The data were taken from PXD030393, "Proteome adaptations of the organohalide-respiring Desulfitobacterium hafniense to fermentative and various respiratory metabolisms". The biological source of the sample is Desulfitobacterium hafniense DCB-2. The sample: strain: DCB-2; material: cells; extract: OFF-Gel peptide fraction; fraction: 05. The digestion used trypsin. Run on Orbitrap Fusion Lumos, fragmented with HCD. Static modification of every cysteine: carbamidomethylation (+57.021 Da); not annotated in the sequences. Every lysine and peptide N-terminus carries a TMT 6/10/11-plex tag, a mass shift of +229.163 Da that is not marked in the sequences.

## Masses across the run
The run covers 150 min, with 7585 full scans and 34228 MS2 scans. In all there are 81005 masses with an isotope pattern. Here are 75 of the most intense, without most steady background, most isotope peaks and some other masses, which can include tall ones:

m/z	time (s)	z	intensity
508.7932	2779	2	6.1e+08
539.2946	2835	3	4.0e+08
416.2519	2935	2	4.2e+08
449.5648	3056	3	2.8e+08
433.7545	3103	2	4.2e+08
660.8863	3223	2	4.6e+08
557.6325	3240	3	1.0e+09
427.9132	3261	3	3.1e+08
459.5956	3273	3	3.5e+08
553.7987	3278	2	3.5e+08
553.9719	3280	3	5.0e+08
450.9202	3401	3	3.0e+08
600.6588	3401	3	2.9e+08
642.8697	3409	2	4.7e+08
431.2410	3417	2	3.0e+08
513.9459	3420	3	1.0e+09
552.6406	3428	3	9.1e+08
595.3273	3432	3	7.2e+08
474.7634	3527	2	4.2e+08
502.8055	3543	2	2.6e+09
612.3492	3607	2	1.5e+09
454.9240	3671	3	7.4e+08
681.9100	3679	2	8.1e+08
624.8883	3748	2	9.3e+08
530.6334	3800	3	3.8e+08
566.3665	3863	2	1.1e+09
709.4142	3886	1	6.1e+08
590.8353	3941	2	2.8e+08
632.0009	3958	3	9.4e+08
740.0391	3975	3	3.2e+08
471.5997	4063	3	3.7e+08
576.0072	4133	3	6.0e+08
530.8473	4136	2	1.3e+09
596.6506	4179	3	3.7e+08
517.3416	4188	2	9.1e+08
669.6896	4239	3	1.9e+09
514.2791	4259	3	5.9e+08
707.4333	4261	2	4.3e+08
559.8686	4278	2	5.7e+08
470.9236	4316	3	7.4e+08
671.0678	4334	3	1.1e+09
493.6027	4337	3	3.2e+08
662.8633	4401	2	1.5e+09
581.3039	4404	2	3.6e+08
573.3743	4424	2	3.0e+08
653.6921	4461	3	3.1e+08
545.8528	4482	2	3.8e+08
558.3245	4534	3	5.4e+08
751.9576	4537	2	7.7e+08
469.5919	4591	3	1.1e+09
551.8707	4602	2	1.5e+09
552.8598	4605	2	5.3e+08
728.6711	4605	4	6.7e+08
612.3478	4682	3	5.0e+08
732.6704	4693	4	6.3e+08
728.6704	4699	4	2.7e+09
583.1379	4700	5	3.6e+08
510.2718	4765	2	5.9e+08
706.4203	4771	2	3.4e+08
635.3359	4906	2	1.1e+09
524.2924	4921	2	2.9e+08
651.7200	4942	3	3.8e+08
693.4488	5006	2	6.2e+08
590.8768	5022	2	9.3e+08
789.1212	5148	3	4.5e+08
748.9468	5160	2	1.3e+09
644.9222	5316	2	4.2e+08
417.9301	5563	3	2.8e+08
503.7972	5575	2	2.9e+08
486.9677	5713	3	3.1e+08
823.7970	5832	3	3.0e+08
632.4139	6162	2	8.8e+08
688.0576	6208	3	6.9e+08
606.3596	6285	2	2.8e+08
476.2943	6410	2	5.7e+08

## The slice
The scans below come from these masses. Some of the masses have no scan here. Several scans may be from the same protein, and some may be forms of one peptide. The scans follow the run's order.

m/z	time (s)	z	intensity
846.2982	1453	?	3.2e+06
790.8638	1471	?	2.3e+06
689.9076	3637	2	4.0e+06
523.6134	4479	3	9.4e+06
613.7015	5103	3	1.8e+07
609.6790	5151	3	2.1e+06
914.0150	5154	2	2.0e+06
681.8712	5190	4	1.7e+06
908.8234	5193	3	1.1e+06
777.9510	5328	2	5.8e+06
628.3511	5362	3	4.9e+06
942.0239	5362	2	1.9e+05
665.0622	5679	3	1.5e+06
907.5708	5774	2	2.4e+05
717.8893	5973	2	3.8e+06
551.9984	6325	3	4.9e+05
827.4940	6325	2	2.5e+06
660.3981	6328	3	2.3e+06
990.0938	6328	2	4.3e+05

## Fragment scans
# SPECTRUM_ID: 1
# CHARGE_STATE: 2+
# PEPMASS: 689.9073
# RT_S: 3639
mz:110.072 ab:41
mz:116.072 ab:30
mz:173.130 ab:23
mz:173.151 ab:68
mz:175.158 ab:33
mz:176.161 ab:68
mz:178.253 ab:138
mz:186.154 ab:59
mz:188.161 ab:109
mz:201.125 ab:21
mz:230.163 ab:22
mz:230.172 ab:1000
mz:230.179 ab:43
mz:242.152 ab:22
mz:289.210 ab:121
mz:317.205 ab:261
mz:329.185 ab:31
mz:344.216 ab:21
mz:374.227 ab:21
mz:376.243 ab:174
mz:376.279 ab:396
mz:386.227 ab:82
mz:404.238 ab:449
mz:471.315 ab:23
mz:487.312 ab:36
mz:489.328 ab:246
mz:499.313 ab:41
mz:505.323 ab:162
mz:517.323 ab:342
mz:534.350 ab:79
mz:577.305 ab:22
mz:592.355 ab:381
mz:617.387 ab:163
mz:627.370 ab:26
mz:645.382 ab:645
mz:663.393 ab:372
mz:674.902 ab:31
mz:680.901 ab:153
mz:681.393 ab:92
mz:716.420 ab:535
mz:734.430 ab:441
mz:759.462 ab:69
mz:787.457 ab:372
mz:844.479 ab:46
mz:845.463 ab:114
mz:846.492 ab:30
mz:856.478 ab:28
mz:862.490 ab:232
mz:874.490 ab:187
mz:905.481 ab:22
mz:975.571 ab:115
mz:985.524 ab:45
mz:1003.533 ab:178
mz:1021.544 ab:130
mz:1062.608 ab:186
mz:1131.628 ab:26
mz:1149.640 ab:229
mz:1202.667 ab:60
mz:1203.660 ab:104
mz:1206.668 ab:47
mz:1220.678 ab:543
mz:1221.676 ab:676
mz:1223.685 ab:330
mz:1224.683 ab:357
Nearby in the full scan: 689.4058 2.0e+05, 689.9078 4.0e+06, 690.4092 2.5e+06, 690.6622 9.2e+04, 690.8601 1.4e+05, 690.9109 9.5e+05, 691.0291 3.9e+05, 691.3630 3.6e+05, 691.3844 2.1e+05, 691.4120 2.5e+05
Marked peaks:
- int(SL-CO), 173.13
- int(SL), 201.13
- cleaved tag, 230.17
- int(LQ), 242.15
- a1, 289.21
- b1, 317.21
- int(SLQ), 329.19
- a2, 376.24
- y1, 376.28
- b2-H2O, 386.23
- b2, 404.24
- y2-H2O, 487.31
- a3, 489.33
- b3-H2O, 499.31
- y2, 505.32
- b3, 517.32
- y3, 592.36
- a4, 617.39
- b4-H2O, 627.37
- b4, 645.38
- y4, 663.39
- precursor-H2O 2+, 680.90
- precursor-NH3 2+, 681.39
- b5, 716.42
- y5, 734.43
- a6, 759.46
- b6, 787.46
- y6-H2O, 844.48
- y6-NH3, 845.46
- a7, 846.49
- b7-H2O, 856.48
- y6, 862.49
- b7, 874.49
- y7, 975.57
- b8-H2O, 985.52
- b8, 1003.53
- y8, 1062.61
ID: SSLQAASEK
ID confidence: very strong

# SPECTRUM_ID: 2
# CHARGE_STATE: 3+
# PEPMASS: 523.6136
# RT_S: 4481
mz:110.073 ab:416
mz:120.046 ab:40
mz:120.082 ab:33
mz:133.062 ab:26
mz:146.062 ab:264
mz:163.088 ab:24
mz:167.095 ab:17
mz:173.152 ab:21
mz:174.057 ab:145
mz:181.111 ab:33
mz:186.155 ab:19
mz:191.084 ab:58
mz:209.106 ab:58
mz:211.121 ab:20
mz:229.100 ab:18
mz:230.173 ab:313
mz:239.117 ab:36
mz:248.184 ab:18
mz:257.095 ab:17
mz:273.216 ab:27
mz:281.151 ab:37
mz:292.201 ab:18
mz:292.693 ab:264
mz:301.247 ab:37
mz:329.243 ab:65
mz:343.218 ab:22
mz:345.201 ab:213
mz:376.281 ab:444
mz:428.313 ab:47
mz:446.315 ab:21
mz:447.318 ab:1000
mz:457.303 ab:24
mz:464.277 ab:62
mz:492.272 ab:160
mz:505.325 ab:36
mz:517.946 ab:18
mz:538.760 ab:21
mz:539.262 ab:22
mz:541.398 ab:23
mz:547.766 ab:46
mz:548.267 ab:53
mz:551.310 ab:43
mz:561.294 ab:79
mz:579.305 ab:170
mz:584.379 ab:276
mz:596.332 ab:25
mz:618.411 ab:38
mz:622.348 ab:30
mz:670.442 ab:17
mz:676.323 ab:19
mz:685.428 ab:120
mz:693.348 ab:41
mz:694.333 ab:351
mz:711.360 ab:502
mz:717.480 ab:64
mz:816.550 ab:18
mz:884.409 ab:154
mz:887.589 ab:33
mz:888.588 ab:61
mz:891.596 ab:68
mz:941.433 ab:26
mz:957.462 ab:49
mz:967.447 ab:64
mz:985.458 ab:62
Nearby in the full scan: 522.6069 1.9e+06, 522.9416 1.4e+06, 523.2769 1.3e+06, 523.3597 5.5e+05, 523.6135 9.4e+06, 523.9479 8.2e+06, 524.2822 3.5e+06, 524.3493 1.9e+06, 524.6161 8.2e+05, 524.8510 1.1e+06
Marked peaks: -
ID: no reliable match

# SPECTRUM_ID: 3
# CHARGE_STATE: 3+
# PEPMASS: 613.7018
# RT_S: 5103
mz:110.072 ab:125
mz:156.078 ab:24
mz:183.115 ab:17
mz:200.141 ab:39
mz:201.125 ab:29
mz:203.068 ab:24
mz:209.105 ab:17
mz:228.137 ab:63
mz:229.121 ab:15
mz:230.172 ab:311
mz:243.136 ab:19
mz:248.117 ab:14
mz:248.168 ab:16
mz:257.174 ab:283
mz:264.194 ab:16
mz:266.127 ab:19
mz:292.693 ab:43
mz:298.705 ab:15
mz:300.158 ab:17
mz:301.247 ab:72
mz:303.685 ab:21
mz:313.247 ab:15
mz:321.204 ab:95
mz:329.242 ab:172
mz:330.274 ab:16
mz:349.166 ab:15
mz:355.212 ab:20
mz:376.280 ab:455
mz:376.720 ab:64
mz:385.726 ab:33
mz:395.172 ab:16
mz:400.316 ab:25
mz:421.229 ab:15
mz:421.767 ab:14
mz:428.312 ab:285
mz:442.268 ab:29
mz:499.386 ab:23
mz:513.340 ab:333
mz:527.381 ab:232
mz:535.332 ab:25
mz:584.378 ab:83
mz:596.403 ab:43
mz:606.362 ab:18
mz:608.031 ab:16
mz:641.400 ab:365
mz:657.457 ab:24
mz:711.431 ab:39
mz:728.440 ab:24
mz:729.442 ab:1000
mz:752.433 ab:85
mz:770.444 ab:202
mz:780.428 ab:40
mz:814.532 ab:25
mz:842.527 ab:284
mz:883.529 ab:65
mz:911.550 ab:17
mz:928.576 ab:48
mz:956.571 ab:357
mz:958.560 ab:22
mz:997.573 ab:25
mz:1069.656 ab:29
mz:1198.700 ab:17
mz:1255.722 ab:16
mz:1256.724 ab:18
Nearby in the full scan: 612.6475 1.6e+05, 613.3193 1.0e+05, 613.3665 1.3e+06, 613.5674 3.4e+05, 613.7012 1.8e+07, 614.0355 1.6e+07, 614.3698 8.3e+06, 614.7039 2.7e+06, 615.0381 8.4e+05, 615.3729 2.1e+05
Marked peaks:
- immonium H, 110.07
- int(LN-CO), 200.14
- int(DL-CO), 201.13
- int(SD), 203.07
- int(AH), 209.11
- int(LN), 228.14
- int(DL), 229.12
- cleaved tag, 230.17
- int(LE), 243.14
- y2 2+, 257.17
- int(GAH), 266.13
- y3 2+, 292.69
- int(LEG), 300.16
- a1, 301.25
- y4 2+, 321.20
- b1, 329.24
- y1, 376.28
- y5-H2O 2+, 376.72
- y5 2+, 385.73
- int(EGAH), 395.17
- a2, 400.32
- b2, 428.31
- y6 2+, 442.27
- a3, 499.39
- y2, 513.34
- b3, 527.38
- y3, 584.38
- b4-H2O, 596.40
- precursor-NH3 3+, 608.03
- y4, 641.40
- b5-H2O, 711.43
- b5, 729.44
- y5-H2O, 752.43
- y5, 770.44
- a6, 814.53
- b6, 842.53
- y6, 883.53
- a7, 928.58
- b7, 956.57
- y7, 997.57
- b8, 1069.66
- b9, 1198.70
- b10, 1255.72
- b10 isotope, 1256.72
ID: VVVSDLNLEGAHK
ID confidence: very strong

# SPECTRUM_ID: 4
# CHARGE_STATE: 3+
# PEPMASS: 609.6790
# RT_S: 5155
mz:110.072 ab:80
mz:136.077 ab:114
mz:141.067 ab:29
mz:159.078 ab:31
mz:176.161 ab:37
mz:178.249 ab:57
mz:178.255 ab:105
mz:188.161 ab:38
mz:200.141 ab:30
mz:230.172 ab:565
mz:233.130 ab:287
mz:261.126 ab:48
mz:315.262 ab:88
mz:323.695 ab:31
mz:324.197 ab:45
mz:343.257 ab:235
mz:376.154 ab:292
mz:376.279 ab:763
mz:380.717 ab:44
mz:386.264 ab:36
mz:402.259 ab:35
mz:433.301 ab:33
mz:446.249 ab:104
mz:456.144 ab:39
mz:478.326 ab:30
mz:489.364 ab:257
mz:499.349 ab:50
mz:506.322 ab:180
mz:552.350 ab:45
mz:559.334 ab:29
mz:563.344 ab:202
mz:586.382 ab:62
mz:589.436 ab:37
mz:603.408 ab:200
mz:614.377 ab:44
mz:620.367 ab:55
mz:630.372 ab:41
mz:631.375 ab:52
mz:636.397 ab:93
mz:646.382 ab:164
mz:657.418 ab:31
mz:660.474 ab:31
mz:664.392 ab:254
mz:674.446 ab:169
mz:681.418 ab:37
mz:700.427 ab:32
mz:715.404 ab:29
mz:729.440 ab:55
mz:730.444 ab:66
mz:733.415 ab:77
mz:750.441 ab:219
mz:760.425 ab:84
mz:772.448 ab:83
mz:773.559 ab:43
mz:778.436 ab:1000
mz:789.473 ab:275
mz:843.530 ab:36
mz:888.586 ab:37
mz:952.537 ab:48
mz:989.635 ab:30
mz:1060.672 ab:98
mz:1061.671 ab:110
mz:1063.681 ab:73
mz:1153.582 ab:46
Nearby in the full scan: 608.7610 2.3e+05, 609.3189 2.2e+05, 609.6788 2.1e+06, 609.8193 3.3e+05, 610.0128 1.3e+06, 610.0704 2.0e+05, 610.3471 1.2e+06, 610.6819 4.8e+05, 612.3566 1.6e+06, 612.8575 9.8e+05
Marked peaks:
- immonium Y, 136.08
- int(GT-H2O), 141.07
- int(GT), 159.08
- cleaved tag, 230.17
- int(PY-CO), 233.13
- int(PY), 261.13
- a1, 315.26
- b1, 343.26
- int(PYD), 376.15
- y1, 376.28
- a2, 478.33
- y2, 489.36
- b2, 506.32
- b3, 563.34
- y3-NH3, 586.38
- y3, 603.41
- a4, 636.40
- b4-H2O, 646.38
- y4-NH3, 657.42
- b4, 664.39
- y4, 674.45
- a5, 750.44
- b5-H2O, 760.43
- y5-NH3, 772.45
- b5, 778.44
- y5, 789.47
- y6, 952.54
- b8, 1153.58
ID: LYGTNPYDANIK
ID confidence: very strong

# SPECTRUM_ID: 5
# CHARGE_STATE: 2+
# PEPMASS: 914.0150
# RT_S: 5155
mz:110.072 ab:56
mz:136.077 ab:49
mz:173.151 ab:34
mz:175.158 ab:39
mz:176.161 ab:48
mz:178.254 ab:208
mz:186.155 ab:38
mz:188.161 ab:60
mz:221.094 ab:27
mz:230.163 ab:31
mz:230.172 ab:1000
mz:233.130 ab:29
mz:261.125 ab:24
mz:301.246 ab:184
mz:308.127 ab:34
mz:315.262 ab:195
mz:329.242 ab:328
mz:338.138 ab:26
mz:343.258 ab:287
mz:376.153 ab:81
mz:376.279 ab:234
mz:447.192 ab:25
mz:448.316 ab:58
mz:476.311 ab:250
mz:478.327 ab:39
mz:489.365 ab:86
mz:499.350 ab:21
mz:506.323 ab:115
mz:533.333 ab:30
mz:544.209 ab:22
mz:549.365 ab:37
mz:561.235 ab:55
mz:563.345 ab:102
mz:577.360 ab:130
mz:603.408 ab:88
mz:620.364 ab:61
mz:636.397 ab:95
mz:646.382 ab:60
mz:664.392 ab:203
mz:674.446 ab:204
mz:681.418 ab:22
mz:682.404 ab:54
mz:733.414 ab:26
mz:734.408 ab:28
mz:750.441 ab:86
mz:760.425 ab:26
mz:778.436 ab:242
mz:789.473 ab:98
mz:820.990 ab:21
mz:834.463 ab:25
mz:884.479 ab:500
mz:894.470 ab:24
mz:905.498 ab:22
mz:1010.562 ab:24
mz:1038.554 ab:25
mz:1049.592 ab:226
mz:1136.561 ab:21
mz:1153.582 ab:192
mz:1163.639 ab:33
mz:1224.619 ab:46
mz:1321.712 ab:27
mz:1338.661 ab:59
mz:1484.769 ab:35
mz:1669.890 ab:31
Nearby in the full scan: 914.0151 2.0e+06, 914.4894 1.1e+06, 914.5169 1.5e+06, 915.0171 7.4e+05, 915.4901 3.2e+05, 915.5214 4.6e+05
The same neutral mass as scan 4, in a different charge state and at about the same time. Shared peaks include that scan's b4, b5, b8, y1, y2, y3, y4 and y5.
Marked peaks:
- immonium Y, 136.08
- int(YG), 221.09
- cleaved tag, 230.17
- int(PY-CO), 233.13
- int(PY), 261.13
- a1, 315.26
- b1, 343.26
- int(PYD), 376.15
- y1, 376.28
- int(PYDA), 447.19
- a2, 478.33
- y2, 489.37
- b2, 506.32
- int(PYDAN), 561.24
- b3, 563.35
- y3, 603.41
- a4, 636.40
- b4-H2O, 646.38
- b4, 664.39
- y4, 674.45
- a5, 750.44
- b5-H2O, 760.43
- b5, 778.44
- y5, 789.47
- precursor-NH3 2+, 905.50
- a7, 1010.56
- b7, 1038.55
- y7, 1049.59
- b8-NH3, 1136.56
- b8, 1153.58
- y8, 1163.64
- b9, 1224.62
- y10, 1321.71
- b10, 1338.66
- y11, 1484.77
ID: LYGTNPYDANIK
ID confidence: very strong

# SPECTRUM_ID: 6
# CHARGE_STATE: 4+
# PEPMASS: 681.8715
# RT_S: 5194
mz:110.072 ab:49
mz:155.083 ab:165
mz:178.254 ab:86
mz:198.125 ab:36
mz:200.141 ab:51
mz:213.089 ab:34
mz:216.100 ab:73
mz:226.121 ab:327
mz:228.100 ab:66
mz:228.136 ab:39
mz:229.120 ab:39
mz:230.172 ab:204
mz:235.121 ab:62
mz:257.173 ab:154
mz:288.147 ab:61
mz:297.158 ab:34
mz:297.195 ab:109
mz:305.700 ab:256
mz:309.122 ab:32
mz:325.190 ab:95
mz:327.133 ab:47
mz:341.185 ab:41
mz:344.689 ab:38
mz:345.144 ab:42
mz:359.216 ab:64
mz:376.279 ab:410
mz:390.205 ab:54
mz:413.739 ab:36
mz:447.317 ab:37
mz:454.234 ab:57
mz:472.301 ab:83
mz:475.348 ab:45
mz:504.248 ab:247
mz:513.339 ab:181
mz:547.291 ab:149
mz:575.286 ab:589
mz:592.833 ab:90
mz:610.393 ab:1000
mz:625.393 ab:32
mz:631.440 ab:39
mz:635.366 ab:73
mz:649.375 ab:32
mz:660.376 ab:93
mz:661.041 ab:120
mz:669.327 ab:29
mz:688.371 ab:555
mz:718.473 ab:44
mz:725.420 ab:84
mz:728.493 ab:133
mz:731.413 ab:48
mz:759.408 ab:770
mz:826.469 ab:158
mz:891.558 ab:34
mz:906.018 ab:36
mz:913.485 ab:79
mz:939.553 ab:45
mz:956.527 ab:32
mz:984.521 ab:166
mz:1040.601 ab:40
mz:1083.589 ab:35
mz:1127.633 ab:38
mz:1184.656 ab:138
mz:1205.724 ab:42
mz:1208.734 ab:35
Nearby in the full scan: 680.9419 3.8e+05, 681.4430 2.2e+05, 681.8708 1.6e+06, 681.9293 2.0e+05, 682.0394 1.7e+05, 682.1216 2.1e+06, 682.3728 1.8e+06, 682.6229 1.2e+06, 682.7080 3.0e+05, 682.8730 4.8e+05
Marked peaks:
- immonium H, 110.07
- int(PG), 155.08
- int(NI-CO), 200.14
- int(DP), 213.09
- int(TN), 216.10
- int(APG), 226.12
- int(NI), 228.14
- int(VE), 229.12
- cleaved tag, 230.17
- int(PH), 235.12
- y2 2+, 257.17
- int(APGA), 297.16
- y3 2+, 305.70
- int(PGAV), 325.19
- int(ETN-H2O), 327.13
- int(ETN), 345.14
- y1, 376.28
- b1, 390.21
- y5 2+, 413.74
- int(PGAVE), 454.23
- b2, 504.25
- y2, 513.34
- a3, 547.29
- b3, 575.29
- y9 2+, 592.83
- y3, 610.39
- y10 2+, 649.38
- a4, 660.38
- b4, 688.37
- y4, 725.42
- a5, 731.41
- b5, 759.41
- y5, 826.47
- b7, 913.49
- y6, 939.55
- a8, 956.53
- b8, 984.52
- y7, 1040.60
- b9, 1083.59
- y8, 1127.63
- y9, 1184.66
ID: CNAIAPGAVETNIGSTITDPHK
ID confidence: very strong

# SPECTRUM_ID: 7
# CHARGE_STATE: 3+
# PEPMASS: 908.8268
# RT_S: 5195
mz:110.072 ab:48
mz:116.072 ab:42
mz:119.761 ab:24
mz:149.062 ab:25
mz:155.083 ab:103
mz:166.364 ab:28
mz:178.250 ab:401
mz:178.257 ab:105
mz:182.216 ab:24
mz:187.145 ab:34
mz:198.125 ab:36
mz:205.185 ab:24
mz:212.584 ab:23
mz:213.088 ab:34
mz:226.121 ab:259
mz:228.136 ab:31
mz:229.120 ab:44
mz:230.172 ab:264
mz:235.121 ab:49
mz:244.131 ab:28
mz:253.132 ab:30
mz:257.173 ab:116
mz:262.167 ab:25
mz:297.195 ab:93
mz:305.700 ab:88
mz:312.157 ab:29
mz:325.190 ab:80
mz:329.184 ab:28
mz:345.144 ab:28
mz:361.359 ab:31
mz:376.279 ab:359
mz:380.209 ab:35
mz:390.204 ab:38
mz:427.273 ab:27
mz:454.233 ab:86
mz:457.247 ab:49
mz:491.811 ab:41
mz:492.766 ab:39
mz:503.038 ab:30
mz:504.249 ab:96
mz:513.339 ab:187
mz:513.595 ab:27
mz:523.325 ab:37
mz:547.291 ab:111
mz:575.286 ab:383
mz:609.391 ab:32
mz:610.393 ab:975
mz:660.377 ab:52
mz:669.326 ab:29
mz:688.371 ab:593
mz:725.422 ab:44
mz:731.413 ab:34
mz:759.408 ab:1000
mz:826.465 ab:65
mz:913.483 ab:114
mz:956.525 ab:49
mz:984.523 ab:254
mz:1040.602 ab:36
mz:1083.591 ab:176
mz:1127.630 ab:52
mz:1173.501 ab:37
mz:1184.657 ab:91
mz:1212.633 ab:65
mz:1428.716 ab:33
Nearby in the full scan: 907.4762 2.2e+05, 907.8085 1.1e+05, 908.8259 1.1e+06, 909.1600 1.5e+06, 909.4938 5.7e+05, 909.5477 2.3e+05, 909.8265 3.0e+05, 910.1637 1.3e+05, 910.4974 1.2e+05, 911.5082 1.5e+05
Same neutral mass as scan 6, in a different charge state and at about the same time. The peaks in common include scan 6's y2 2+, y3, y3 2+, y4, y5, y7, y8 and y9.
Marked peaks:
- immonium H, 110.07
- int(PG), 155.08
- int(DP), 213.09
- int(APG), 226.12
- int(NI), 228.14
- int(VE), 229.12
- cleaved tag, 230.17
- int(PH), 235.12
- y2 2+, 257.17
- y3 2+, 305.70
- int(PGAV), 325.19
- int(TNI), 329.18
- int(ETN), 345.14
- y1, 376.28
- b1, 390.20
- int(PGAVE), 454.23
- b2, 504.25
- y2, 513.34
- a3, 547.29
- b3, 575.29
- y3, 610.39
- a4, 660.38
- b4, 688.37
- y4, 725.42
- a5, 731.41
- b5, 759.41
- y5, 826.47
- b7, 913.48
- a8, 956.53
- b8, 984.52
- y7, 1040.60
- b9, 1083.59
- y8, 1127.63
- y9, 1184.66
- b10, 1212.63
ID: CNAIAPGAVETNIGSTITDPHK
ID confidence: very strong

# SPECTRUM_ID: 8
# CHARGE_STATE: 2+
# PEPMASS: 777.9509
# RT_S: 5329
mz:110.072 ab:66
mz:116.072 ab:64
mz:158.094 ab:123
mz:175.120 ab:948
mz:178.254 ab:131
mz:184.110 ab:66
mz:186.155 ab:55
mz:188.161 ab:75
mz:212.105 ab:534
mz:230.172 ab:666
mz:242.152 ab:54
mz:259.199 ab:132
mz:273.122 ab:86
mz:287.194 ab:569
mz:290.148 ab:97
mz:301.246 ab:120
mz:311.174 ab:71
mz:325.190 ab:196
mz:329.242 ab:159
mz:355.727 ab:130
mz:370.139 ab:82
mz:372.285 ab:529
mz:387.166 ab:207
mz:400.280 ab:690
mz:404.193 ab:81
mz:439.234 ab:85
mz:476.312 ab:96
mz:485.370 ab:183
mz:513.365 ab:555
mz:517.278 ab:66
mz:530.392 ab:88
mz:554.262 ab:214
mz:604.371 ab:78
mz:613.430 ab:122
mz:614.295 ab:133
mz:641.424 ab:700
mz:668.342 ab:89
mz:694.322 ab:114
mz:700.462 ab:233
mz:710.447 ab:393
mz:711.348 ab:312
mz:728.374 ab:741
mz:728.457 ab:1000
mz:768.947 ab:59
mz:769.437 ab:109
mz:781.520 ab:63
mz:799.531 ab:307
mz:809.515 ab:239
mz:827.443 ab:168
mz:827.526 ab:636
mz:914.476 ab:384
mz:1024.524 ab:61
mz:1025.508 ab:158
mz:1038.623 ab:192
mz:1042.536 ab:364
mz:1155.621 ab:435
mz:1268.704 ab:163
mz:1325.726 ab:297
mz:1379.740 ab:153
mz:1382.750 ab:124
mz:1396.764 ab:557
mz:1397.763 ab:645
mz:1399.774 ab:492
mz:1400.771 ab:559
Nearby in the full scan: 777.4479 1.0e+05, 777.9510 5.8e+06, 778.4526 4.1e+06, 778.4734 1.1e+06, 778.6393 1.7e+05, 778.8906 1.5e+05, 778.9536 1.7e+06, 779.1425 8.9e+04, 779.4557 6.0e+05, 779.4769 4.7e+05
Marked peaks:
- y1-NH3, 158.09
- y1, 175.12
- int(PN-CO), 184.11
- int(PN), 212.11
- cleaved tag, 230.17
- int(LQ), 242.15
- a1, 259.20
- y2-NH3, 273.12
- b1, 287.19
- y2, 290.15
- int(VPN), 311.17
- int(PNI), 325.19
- a2, 372.29
- y3-NH3, 387.17
- b2, 400.28
- y3, 404.19
- int(PNIN), 439.23
- a3, 485.37
- b3, 513.37
- y4, 517.28
- int(PNIND), 554.26
- a4, 613.43
- y5-NH3, 614.30
- b4, 641.42
- a5, 700.46
- b5-H2O, 710.45
- y6-NH3, 711.35
- y6, 728.37
- b5, 728.46
- precursor-H2O 2+, 768.95
- precursor-NH3 2+, 769.44
- a6, 799.53
- b6-H2O, 809.52
- y7, 827.44
- b6, 827.53
- y8, 914.48
- y9-H2O, 1024.52
- y9-NH3, 1025.51
- b8, 1038.62
- y9, 1042.54
- y10, 1155.62
- y11, 1268.70
ID: GLLQSVPNINDR
ID confidence: very strong

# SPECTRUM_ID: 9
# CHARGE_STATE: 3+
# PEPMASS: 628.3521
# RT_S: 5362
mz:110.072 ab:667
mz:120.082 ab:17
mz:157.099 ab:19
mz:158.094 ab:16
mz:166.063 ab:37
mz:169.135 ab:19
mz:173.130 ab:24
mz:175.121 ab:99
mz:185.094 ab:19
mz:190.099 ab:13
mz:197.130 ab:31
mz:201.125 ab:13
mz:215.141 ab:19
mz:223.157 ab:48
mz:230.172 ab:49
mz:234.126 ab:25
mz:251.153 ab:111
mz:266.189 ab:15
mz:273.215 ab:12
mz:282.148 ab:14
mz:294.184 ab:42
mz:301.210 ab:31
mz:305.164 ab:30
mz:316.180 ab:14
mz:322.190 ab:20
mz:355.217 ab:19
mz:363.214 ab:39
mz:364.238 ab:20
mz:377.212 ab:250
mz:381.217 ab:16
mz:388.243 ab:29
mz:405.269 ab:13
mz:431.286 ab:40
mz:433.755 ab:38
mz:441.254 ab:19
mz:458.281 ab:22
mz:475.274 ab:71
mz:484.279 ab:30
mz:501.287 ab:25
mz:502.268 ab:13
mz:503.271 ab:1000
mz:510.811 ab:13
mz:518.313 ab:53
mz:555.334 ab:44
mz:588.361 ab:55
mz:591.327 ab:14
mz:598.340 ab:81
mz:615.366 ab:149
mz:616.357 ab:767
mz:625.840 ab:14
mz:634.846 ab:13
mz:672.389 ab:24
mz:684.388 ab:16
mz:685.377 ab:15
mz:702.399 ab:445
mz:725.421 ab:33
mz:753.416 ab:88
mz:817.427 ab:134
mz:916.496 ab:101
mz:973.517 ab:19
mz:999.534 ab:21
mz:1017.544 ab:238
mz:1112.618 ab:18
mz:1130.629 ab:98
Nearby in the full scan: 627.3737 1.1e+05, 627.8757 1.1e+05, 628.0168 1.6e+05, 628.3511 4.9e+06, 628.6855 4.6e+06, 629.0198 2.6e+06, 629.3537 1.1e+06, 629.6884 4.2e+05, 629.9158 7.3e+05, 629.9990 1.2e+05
Marked peaks:
- immonium H, 110.07
- immonium F, 120.08
- int(SP-CO), 157.10
- y1-NH3, 158.09
- int(PV-CO), 169.14
- int(TV-CO), 173.13
- y1, 175.12
- int(SP), 185.09
- int(PV), 197.13
- int(TV), 201.13
- int(LT), 215.14
- int(IH-CO), 223.16
- cleaved tag, 230.17
- int(IH), 251.15
- a1, 273.22
- int(SPP), 282.15
- int(PPV), 294.18
- b1, 301.21
- y2-NH3, 305.16
- y2, 322.19
- int(IHL), 364.24
- b5 2+, 377.21
- int(SPPV), 381.22
- b2, 388.24
- b6 2+, 433.76
- int(PPVF), 441.25
- a3, 475.27
- b7 2+, 484.28
- y4-NH3, 501.29
- b3, 503.27
- y4, 518.31
- a4, 588.36
- b9 2+, 591.33
- b4-H2O, 598.34
- y5, 615.37
- b4, 616.36
- b10-H2O 2+, 625.84
- b10 2+, 634.85
- y6-H2O, 684.39
- y6-NH3, 685.38
- y6, 702.40
- a5, 725.42
- b5, 753.42
- y7, 817.43
- y8, 916.50
- y9-H2O, 999.53
- y9, 1017.54
- y10-H2O, 1112.62
- y10, 1130.63
ID: ASDIHLTVDSPPVFR
ID confidence: very strong

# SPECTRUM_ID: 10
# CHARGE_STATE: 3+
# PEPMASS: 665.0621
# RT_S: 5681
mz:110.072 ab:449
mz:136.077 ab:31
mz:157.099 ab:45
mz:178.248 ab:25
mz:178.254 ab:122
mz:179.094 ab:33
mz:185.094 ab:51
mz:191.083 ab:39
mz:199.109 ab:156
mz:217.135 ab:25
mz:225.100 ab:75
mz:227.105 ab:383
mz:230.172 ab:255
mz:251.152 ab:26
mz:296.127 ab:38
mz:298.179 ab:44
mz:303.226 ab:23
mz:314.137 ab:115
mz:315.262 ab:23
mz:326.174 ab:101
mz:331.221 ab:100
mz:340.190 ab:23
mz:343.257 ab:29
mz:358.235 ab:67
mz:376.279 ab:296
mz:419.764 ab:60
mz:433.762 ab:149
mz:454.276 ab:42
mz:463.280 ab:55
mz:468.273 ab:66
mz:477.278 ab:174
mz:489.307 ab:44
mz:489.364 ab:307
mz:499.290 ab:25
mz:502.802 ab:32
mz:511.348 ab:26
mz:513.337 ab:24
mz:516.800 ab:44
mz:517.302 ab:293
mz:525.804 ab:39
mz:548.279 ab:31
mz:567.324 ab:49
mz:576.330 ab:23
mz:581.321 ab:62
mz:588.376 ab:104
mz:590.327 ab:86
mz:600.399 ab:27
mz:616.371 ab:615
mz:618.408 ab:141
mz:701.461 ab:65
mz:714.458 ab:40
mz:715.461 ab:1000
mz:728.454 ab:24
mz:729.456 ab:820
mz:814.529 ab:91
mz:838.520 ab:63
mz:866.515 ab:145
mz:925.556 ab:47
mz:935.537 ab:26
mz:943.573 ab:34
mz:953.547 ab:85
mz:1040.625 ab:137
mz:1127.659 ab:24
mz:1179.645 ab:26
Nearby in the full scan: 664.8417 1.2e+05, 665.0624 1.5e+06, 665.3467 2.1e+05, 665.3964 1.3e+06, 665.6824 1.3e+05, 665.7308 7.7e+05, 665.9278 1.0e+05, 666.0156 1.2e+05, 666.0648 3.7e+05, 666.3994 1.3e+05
Marked peaks:
- immonium H, 110.07
- int(SP-CO), 157.10
- int(SP), 185.09
- int(PE-CO), 199.11
- int(HS), 225.10
- int(PE), 227.11
- cleaved tag, 230.17
- int(LH), 251.15
- int(SPE-H2O), 296.13
- a1, 303.23
- int(SPE), 314.14
- int(PEV), 326.17
- b1, 331.22
- int(PEI), 340.19
- y4 2+, 358.24
- y1, 376.28
- b5 2+, 433.76
- y6-H2O 2+, 463.28
- b6-H2O 2+, 468.27
- b6 2+, 477.28
- a2, 489.31
- y2, 489.36
- b2-H2O, 499.29
- b7-H2O 2+, 516.80
- b2, 517.30
- b7 2+, 525.80
- b8-H2O 2+, 581.32
- a3, 588.38
- b8 2+, 590.33
- y3-H2O, 600.40
- b3, 616.37
- y3, 618.41
- a4, 701.46
- y4, 715.46
- b4, 729.46
- y5, 814.53
- a5, 838.52
- b5, 866.52
- y6-H2O, 925.56
- b6-H2O, 935.54
- y6, 943.57
- b6, 953.55
- y7, 1040.63
- y8, 1127.66
- b8, 1179.65
ID: TWVLHSPEVPEIK
ID confidence: very strong

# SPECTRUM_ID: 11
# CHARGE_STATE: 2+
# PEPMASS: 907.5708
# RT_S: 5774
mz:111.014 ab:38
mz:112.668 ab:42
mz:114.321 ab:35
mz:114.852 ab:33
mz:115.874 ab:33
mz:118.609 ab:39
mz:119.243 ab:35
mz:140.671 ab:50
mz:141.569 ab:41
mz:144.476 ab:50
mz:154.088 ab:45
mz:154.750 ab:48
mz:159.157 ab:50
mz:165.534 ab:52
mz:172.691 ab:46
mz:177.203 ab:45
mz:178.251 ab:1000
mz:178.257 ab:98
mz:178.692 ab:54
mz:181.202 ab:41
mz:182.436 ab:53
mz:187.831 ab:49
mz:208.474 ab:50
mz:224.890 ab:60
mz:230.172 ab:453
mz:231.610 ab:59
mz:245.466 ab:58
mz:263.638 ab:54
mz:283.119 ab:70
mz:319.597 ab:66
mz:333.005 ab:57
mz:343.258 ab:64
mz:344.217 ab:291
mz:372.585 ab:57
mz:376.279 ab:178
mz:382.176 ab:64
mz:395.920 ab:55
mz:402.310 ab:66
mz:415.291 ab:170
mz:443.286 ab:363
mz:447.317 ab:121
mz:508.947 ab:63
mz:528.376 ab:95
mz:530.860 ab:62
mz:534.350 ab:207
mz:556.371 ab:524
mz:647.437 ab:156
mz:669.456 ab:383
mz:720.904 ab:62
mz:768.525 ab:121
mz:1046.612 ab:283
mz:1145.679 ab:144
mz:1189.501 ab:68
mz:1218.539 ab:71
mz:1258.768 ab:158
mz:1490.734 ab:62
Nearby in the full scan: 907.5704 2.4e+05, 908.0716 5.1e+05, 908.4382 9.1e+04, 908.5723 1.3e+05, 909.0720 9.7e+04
Marked peaks:
- cleaved tag, 230.17
- b1, 344.22
- y1, 376.28
- a2, 415.29
- b2, 443.29
- y2, 447.32
- a3, 528.38
- y3, 534.35
- b3, 556.37
- y4, 647.44
- b4, 669.46
- b5, 768.53
- y9, 1046.61
- y10, 1145.68
- y11, 1258.77
ID: NVIIVGGEGVISAK
ID confidence: very strong

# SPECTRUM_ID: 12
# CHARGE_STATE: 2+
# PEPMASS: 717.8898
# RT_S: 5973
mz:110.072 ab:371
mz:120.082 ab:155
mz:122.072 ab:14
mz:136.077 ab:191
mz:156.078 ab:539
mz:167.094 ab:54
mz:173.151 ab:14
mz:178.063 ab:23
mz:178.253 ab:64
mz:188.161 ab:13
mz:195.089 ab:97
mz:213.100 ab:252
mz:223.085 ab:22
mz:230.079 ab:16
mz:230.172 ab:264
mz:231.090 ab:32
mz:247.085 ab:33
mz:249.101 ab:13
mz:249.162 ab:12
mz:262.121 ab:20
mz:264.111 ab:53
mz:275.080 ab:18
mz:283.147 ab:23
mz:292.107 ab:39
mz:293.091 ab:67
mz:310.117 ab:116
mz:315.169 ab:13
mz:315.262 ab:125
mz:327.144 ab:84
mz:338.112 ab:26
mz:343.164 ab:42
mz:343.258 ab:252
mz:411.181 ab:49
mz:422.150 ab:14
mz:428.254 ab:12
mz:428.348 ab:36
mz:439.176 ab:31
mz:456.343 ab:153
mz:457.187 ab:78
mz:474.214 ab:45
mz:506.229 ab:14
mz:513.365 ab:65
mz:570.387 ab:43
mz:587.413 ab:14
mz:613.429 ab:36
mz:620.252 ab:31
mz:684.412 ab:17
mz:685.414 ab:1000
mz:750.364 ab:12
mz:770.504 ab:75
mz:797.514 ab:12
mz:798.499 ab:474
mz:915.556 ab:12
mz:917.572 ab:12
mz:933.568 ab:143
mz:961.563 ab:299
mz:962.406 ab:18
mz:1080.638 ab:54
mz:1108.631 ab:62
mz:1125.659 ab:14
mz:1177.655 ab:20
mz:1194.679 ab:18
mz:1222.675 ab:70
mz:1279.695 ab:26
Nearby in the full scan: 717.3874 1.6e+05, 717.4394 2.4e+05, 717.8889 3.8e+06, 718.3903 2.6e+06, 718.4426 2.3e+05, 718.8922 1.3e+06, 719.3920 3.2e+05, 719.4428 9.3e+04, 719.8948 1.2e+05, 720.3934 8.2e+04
Marked peaks:
- immonium H, 110.07
- immonium F, 120.08
- immonium Y, 136.08
- y1, 156.08
- y2-H2O, 195.09
- y2, 213.10
- int(GGD), 230.08
- cleaved tag, 230.17
- int(FN), 262.12
- y3-NH3, 310.12
- a1, 315.26
- y3, 327.14
- int(IGGD), 343.16
- b1, 343.26
- a2, 428.35
- b2, 456.34
- y4-NH3, 457.19
- y4, 474.21
- b3, 513.37
- b4, 570.39
- y5-NH3, 620.25
- b5, 685.41
- y6, 750.36
- a6, 770.50
- b6, 798.50
- a7, 933.57
- b7, 961.56
- y9-NH3, 962.41
- a8, 1080.64
- b8, 1108.63
- a9, 1194.68
- b9, 1222.68
- b10, 1279.70
ID: LIGGDLYFNGH
ID confidence: very strong

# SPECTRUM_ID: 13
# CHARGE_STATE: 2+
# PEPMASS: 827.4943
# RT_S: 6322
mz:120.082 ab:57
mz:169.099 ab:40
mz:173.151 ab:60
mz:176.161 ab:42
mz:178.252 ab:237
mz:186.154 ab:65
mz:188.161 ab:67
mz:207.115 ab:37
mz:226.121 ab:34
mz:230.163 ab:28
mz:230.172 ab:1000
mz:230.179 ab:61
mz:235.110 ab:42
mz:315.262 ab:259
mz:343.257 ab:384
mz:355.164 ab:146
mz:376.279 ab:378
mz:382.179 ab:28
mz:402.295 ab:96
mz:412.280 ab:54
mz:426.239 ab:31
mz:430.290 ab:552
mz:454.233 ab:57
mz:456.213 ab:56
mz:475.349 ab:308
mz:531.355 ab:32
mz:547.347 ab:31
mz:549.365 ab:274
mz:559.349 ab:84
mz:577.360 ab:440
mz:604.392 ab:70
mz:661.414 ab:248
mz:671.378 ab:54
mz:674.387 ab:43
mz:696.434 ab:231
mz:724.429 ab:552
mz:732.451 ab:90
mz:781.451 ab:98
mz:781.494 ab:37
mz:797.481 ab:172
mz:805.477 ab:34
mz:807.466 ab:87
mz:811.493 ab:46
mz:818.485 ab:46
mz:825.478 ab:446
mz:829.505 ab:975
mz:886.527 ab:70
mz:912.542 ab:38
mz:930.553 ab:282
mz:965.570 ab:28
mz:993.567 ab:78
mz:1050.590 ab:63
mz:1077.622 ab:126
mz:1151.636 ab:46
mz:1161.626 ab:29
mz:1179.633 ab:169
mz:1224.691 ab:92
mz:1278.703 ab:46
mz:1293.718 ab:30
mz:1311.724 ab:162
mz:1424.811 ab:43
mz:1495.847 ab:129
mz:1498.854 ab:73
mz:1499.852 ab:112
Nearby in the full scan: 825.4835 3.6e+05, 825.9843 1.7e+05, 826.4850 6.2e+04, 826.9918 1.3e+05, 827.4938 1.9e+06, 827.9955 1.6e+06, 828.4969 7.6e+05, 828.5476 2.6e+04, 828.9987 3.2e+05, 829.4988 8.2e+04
Marked peaks:
- immonium F, 120.08
- int(PA), 169.10
- int(SF-CO), 207.12
- int(PAG), 226.12
- cleaved tag, 230.17
- int(SF), 235.11
- a1, 315.26
- b1, 343.26
- int(PAGE), 355.16
- y1, 376.28
- int(SFF), 382.18
- a2, 402.30
- b2-H2O, 412.28
- b2, 430.29
- int(PAGEV), 454.23
- y2, 475.35
- a3, 549.37
- b3-H2O, 559.35
- b3, 577.36
- y3, 604.39
- y4, 661.41
- a4, 696.43
- b4, 724.43
- y5, 732.45
- a5, 797.48
- b5-H2O, 807.47
- y6-H2O, 811.49
- precursor-H2O 2+, 818.49
- b5, 825.48
- y6, 829.51
- y7-H2O, 912.54
- y7, 930.55
- a7, 965.57
- b7, 993.57
- b8, 1050.59
- y8, 1077.62
- a9, 1151.64
- b9-H2O, 1161.63
- b9, 1179.63
- y9, 1224.69
- b10, 1278.70
- y10-H2O, 1293.72
- y10, 1311.72
ID: LSFFTPAGEVK
ID confidence: very strong

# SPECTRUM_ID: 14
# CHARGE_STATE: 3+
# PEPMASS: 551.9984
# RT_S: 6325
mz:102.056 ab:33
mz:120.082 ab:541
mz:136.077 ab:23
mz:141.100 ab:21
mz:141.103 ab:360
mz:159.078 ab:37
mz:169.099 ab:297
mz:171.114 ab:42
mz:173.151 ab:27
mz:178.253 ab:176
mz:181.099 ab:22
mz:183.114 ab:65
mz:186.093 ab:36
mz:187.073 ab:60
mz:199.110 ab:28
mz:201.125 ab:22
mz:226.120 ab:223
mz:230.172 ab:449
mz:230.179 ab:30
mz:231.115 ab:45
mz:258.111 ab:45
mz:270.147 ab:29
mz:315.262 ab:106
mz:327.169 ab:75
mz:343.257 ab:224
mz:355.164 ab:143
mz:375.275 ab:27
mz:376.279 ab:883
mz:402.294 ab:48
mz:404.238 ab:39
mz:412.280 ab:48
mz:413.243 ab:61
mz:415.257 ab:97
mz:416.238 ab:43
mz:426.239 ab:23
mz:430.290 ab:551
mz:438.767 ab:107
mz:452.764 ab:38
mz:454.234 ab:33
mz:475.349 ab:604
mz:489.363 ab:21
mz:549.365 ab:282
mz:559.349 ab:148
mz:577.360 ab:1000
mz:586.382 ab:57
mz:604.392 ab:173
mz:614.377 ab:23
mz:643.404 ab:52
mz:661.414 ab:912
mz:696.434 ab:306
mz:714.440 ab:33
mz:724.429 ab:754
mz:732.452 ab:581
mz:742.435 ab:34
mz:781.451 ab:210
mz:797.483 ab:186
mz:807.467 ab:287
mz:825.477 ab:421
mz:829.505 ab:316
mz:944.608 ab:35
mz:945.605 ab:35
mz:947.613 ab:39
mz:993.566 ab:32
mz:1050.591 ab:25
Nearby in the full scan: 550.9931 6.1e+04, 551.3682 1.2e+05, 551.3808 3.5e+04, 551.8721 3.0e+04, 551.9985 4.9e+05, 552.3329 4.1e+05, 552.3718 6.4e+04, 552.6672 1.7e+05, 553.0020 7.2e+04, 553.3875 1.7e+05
The same neutral mass as scan 13, in a different charge state and at about the same time. The peaks in common include scan 13's b7, b8, y1, y2, y3, y4, y5 and y6.
Marked peaks:
- immonium E, 102.06
- immonium F, 120.08
- int(PA-CO), 141.10
- int(GE-CO), 159.08
- int(PA), 169.10
- int(TP-CO), 171.11
- int(TP-H2O), 181.10
- int(GE), 187.07
- int(TP), 199.11
- int(PAG), 226.12
- cleaved tag, 230.17
- int(AGE), 258.11
- int(TPA), 270.15
- a1, 315.26
- int(TPAG), 327.17
- b1, 343.26
- int(PAGE), 355.16
- y1, 376.28
- a2, 402.29
- b2-H2O, 412.28
- y6 2+, 415.26
- b2, 430.29
- int(PAGEV), 454.23
- y2, 475.35
- a3, 549.37
- b3-H2O, 559.35
- b3, 577.36
- y3-H2O, 586.38
- y3, 604.39
- y4-H2O, 643.40
- y4, 661.41
- a4, 696.43
- y5-H2O, 714.44
- b4, 724.43
- y5, 732.45
- a5, 797.48
- b5-H2O, 807.47
- b5, 825.48
- y6, 829.51
- b7, 993.57
- b8, 1050.59
ID: LSFFTPAGEVK
ID confidence: very strong

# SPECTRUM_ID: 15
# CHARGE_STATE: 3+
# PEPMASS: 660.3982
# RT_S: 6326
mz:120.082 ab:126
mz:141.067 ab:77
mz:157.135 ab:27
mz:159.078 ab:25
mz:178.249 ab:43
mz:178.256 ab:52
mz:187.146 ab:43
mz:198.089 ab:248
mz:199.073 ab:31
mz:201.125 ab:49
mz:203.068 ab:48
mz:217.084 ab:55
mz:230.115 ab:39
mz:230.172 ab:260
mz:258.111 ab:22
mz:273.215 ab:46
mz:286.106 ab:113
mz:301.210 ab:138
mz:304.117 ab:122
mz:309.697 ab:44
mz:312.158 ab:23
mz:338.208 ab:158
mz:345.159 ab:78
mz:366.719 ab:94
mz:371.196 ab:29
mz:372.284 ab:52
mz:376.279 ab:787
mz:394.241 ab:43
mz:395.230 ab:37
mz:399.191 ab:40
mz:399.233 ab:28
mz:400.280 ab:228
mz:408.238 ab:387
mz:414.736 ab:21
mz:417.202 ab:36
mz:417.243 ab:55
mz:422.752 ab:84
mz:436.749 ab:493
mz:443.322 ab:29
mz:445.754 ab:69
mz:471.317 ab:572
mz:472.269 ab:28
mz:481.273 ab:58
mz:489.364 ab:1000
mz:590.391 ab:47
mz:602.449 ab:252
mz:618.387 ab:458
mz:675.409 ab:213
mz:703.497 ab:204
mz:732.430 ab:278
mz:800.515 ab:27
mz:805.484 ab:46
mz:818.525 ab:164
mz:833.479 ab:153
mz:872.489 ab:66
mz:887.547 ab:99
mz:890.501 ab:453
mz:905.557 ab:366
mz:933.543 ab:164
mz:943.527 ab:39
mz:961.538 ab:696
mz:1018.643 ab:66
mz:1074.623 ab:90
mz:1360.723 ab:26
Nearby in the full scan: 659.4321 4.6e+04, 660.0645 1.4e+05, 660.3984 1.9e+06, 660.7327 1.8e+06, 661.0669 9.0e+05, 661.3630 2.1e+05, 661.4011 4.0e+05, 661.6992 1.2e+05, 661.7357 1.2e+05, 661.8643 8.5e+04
Marked peaks:
- immonium F, 120.08
- int(GT-H2O), 141.07
- int(GT), 159.08
- int(DT-H2O), 199.07
- int(IS), 201.13
- int(SD), 203.07
- int(DT), 217.08
- int(TGA), 230.12
- cleaved tag, 230.17
- a1, 273.22
- int(SDT-H2O), 286.11
- b1, 301.21
- int(SDT), 304.12
- a2, 372.28
- y1, 376.28
- b2, 400.28
- int(ISDT), 417.20
- a3, 443.32
- b3, 471.32
- y2, 489.36
- a4, 590.39
- y3, 602.45
- b4, 618.39
- b5, 675.41
- y4, 703.50
- b6, 732.43
- y5-H2O, 800.52
- a7, 805.48
- y5, 818.53
- b7, 833.48
- b8-H2O, 872.49
- y6-H2O, 887.55
- b8, 890.50
- y6, 905.56
- a9, 933.54
- b9-H2O, 943.53
- b9, 961.54
- y7, 1018.64
- b10, 1074.62
ID: AVAFGGTGAISDTLLK
ID confidence: very strong

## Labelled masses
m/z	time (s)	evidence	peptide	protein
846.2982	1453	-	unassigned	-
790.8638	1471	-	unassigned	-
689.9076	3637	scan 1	SSLQAASEK	Putative cell wall binding repeat 2-containing protein (B8FWI5)
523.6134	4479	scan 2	unassigned	-
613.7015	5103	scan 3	VVVSDLNLEGAHK	Short-chain dehydrogenase/reductase SDR (B8FW61)
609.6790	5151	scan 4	LYGTNPYDANIK	Putative cell wall binding repeat 2-containing protein (B8FWI5)
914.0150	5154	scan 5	LYGTNPYDANIK	Putative cell wall binding repeat 2-containing protein (B8FWI5)
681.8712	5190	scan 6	CNAIAPGAVETNIGSTITDPHK	Short-chain dehydrogenase/reductase SDR (B8FW61)
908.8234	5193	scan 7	CNAIAPGAVETNIGSTITDPHK	Short-chain dehydrogenase/reductase SDR (B8FW61)
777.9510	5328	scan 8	GLLQSVPNINDR	Oligopeptide/dipeptide ABC transporter, ATPase subunit (B8FZY0)
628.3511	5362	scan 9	ASDIHLTVDSPPVFR	Twitching motility protein (B8FQ84)
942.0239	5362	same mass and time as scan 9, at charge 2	ASDIHLTVDSPPVFR	Twitching motility protein (B8FQ84)
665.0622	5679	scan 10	TWVLHSPEVPEIK	Transcriptional regulator, PadR-like family (B8FX15)
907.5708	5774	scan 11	NVIIVGGEGVISAK	Putative cell wall binding repeat 2-containing protein (B8FWI5)
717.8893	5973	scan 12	LIGGDLYFNGH	Oligopeptide/dipeptide ABC transporter, ATPase subunit (B8FZY0)
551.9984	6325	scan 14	LSFFTPAGEVK	Oligopeptide/dipeptide ABC transporter, ATPase subunit (B8FZY0)
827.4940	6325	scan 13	LSFFTPAGEVK	Oligopeptide/dipeptide ABC transporter, ATPase subunit (B8FZY0)
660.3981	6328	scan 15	AVAFGGTGAISDTLLK	Putative cell wall binding repeat 2-containing protein (B8FWI5)
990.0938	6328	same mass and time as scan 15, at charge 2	AVAFGGTGAISDTLLK	Putative cell wall binding repeat 2-containing protein (B8FWI5)

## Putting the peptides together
- Scans 1, 4, 5, 11 and 15: 4 peptides of Putative cell wall binding repeat 2-containing protein (Dhaf_4482, B8FWI5). These scans cover residues 204-217, 325-336, 380-388 and 400-415 of its 795 residues.
- Scans 3, 6 and 7: 2 peptides of Short-chain dehydrogenase/reductase SDR (Dhaf_2647, B8FW61). These scans cover residues 32-44 and 180-201 of its 252 residues.
- Scans 8, 12, 13 and 14: 3 peptides of Oligopeptide/dipeptide ABC transporter, ATPase subunit (Dhaf_3018, B8FZY0). These scans cover residues 13-23, 65-75 and 254-265 of its 335 residues.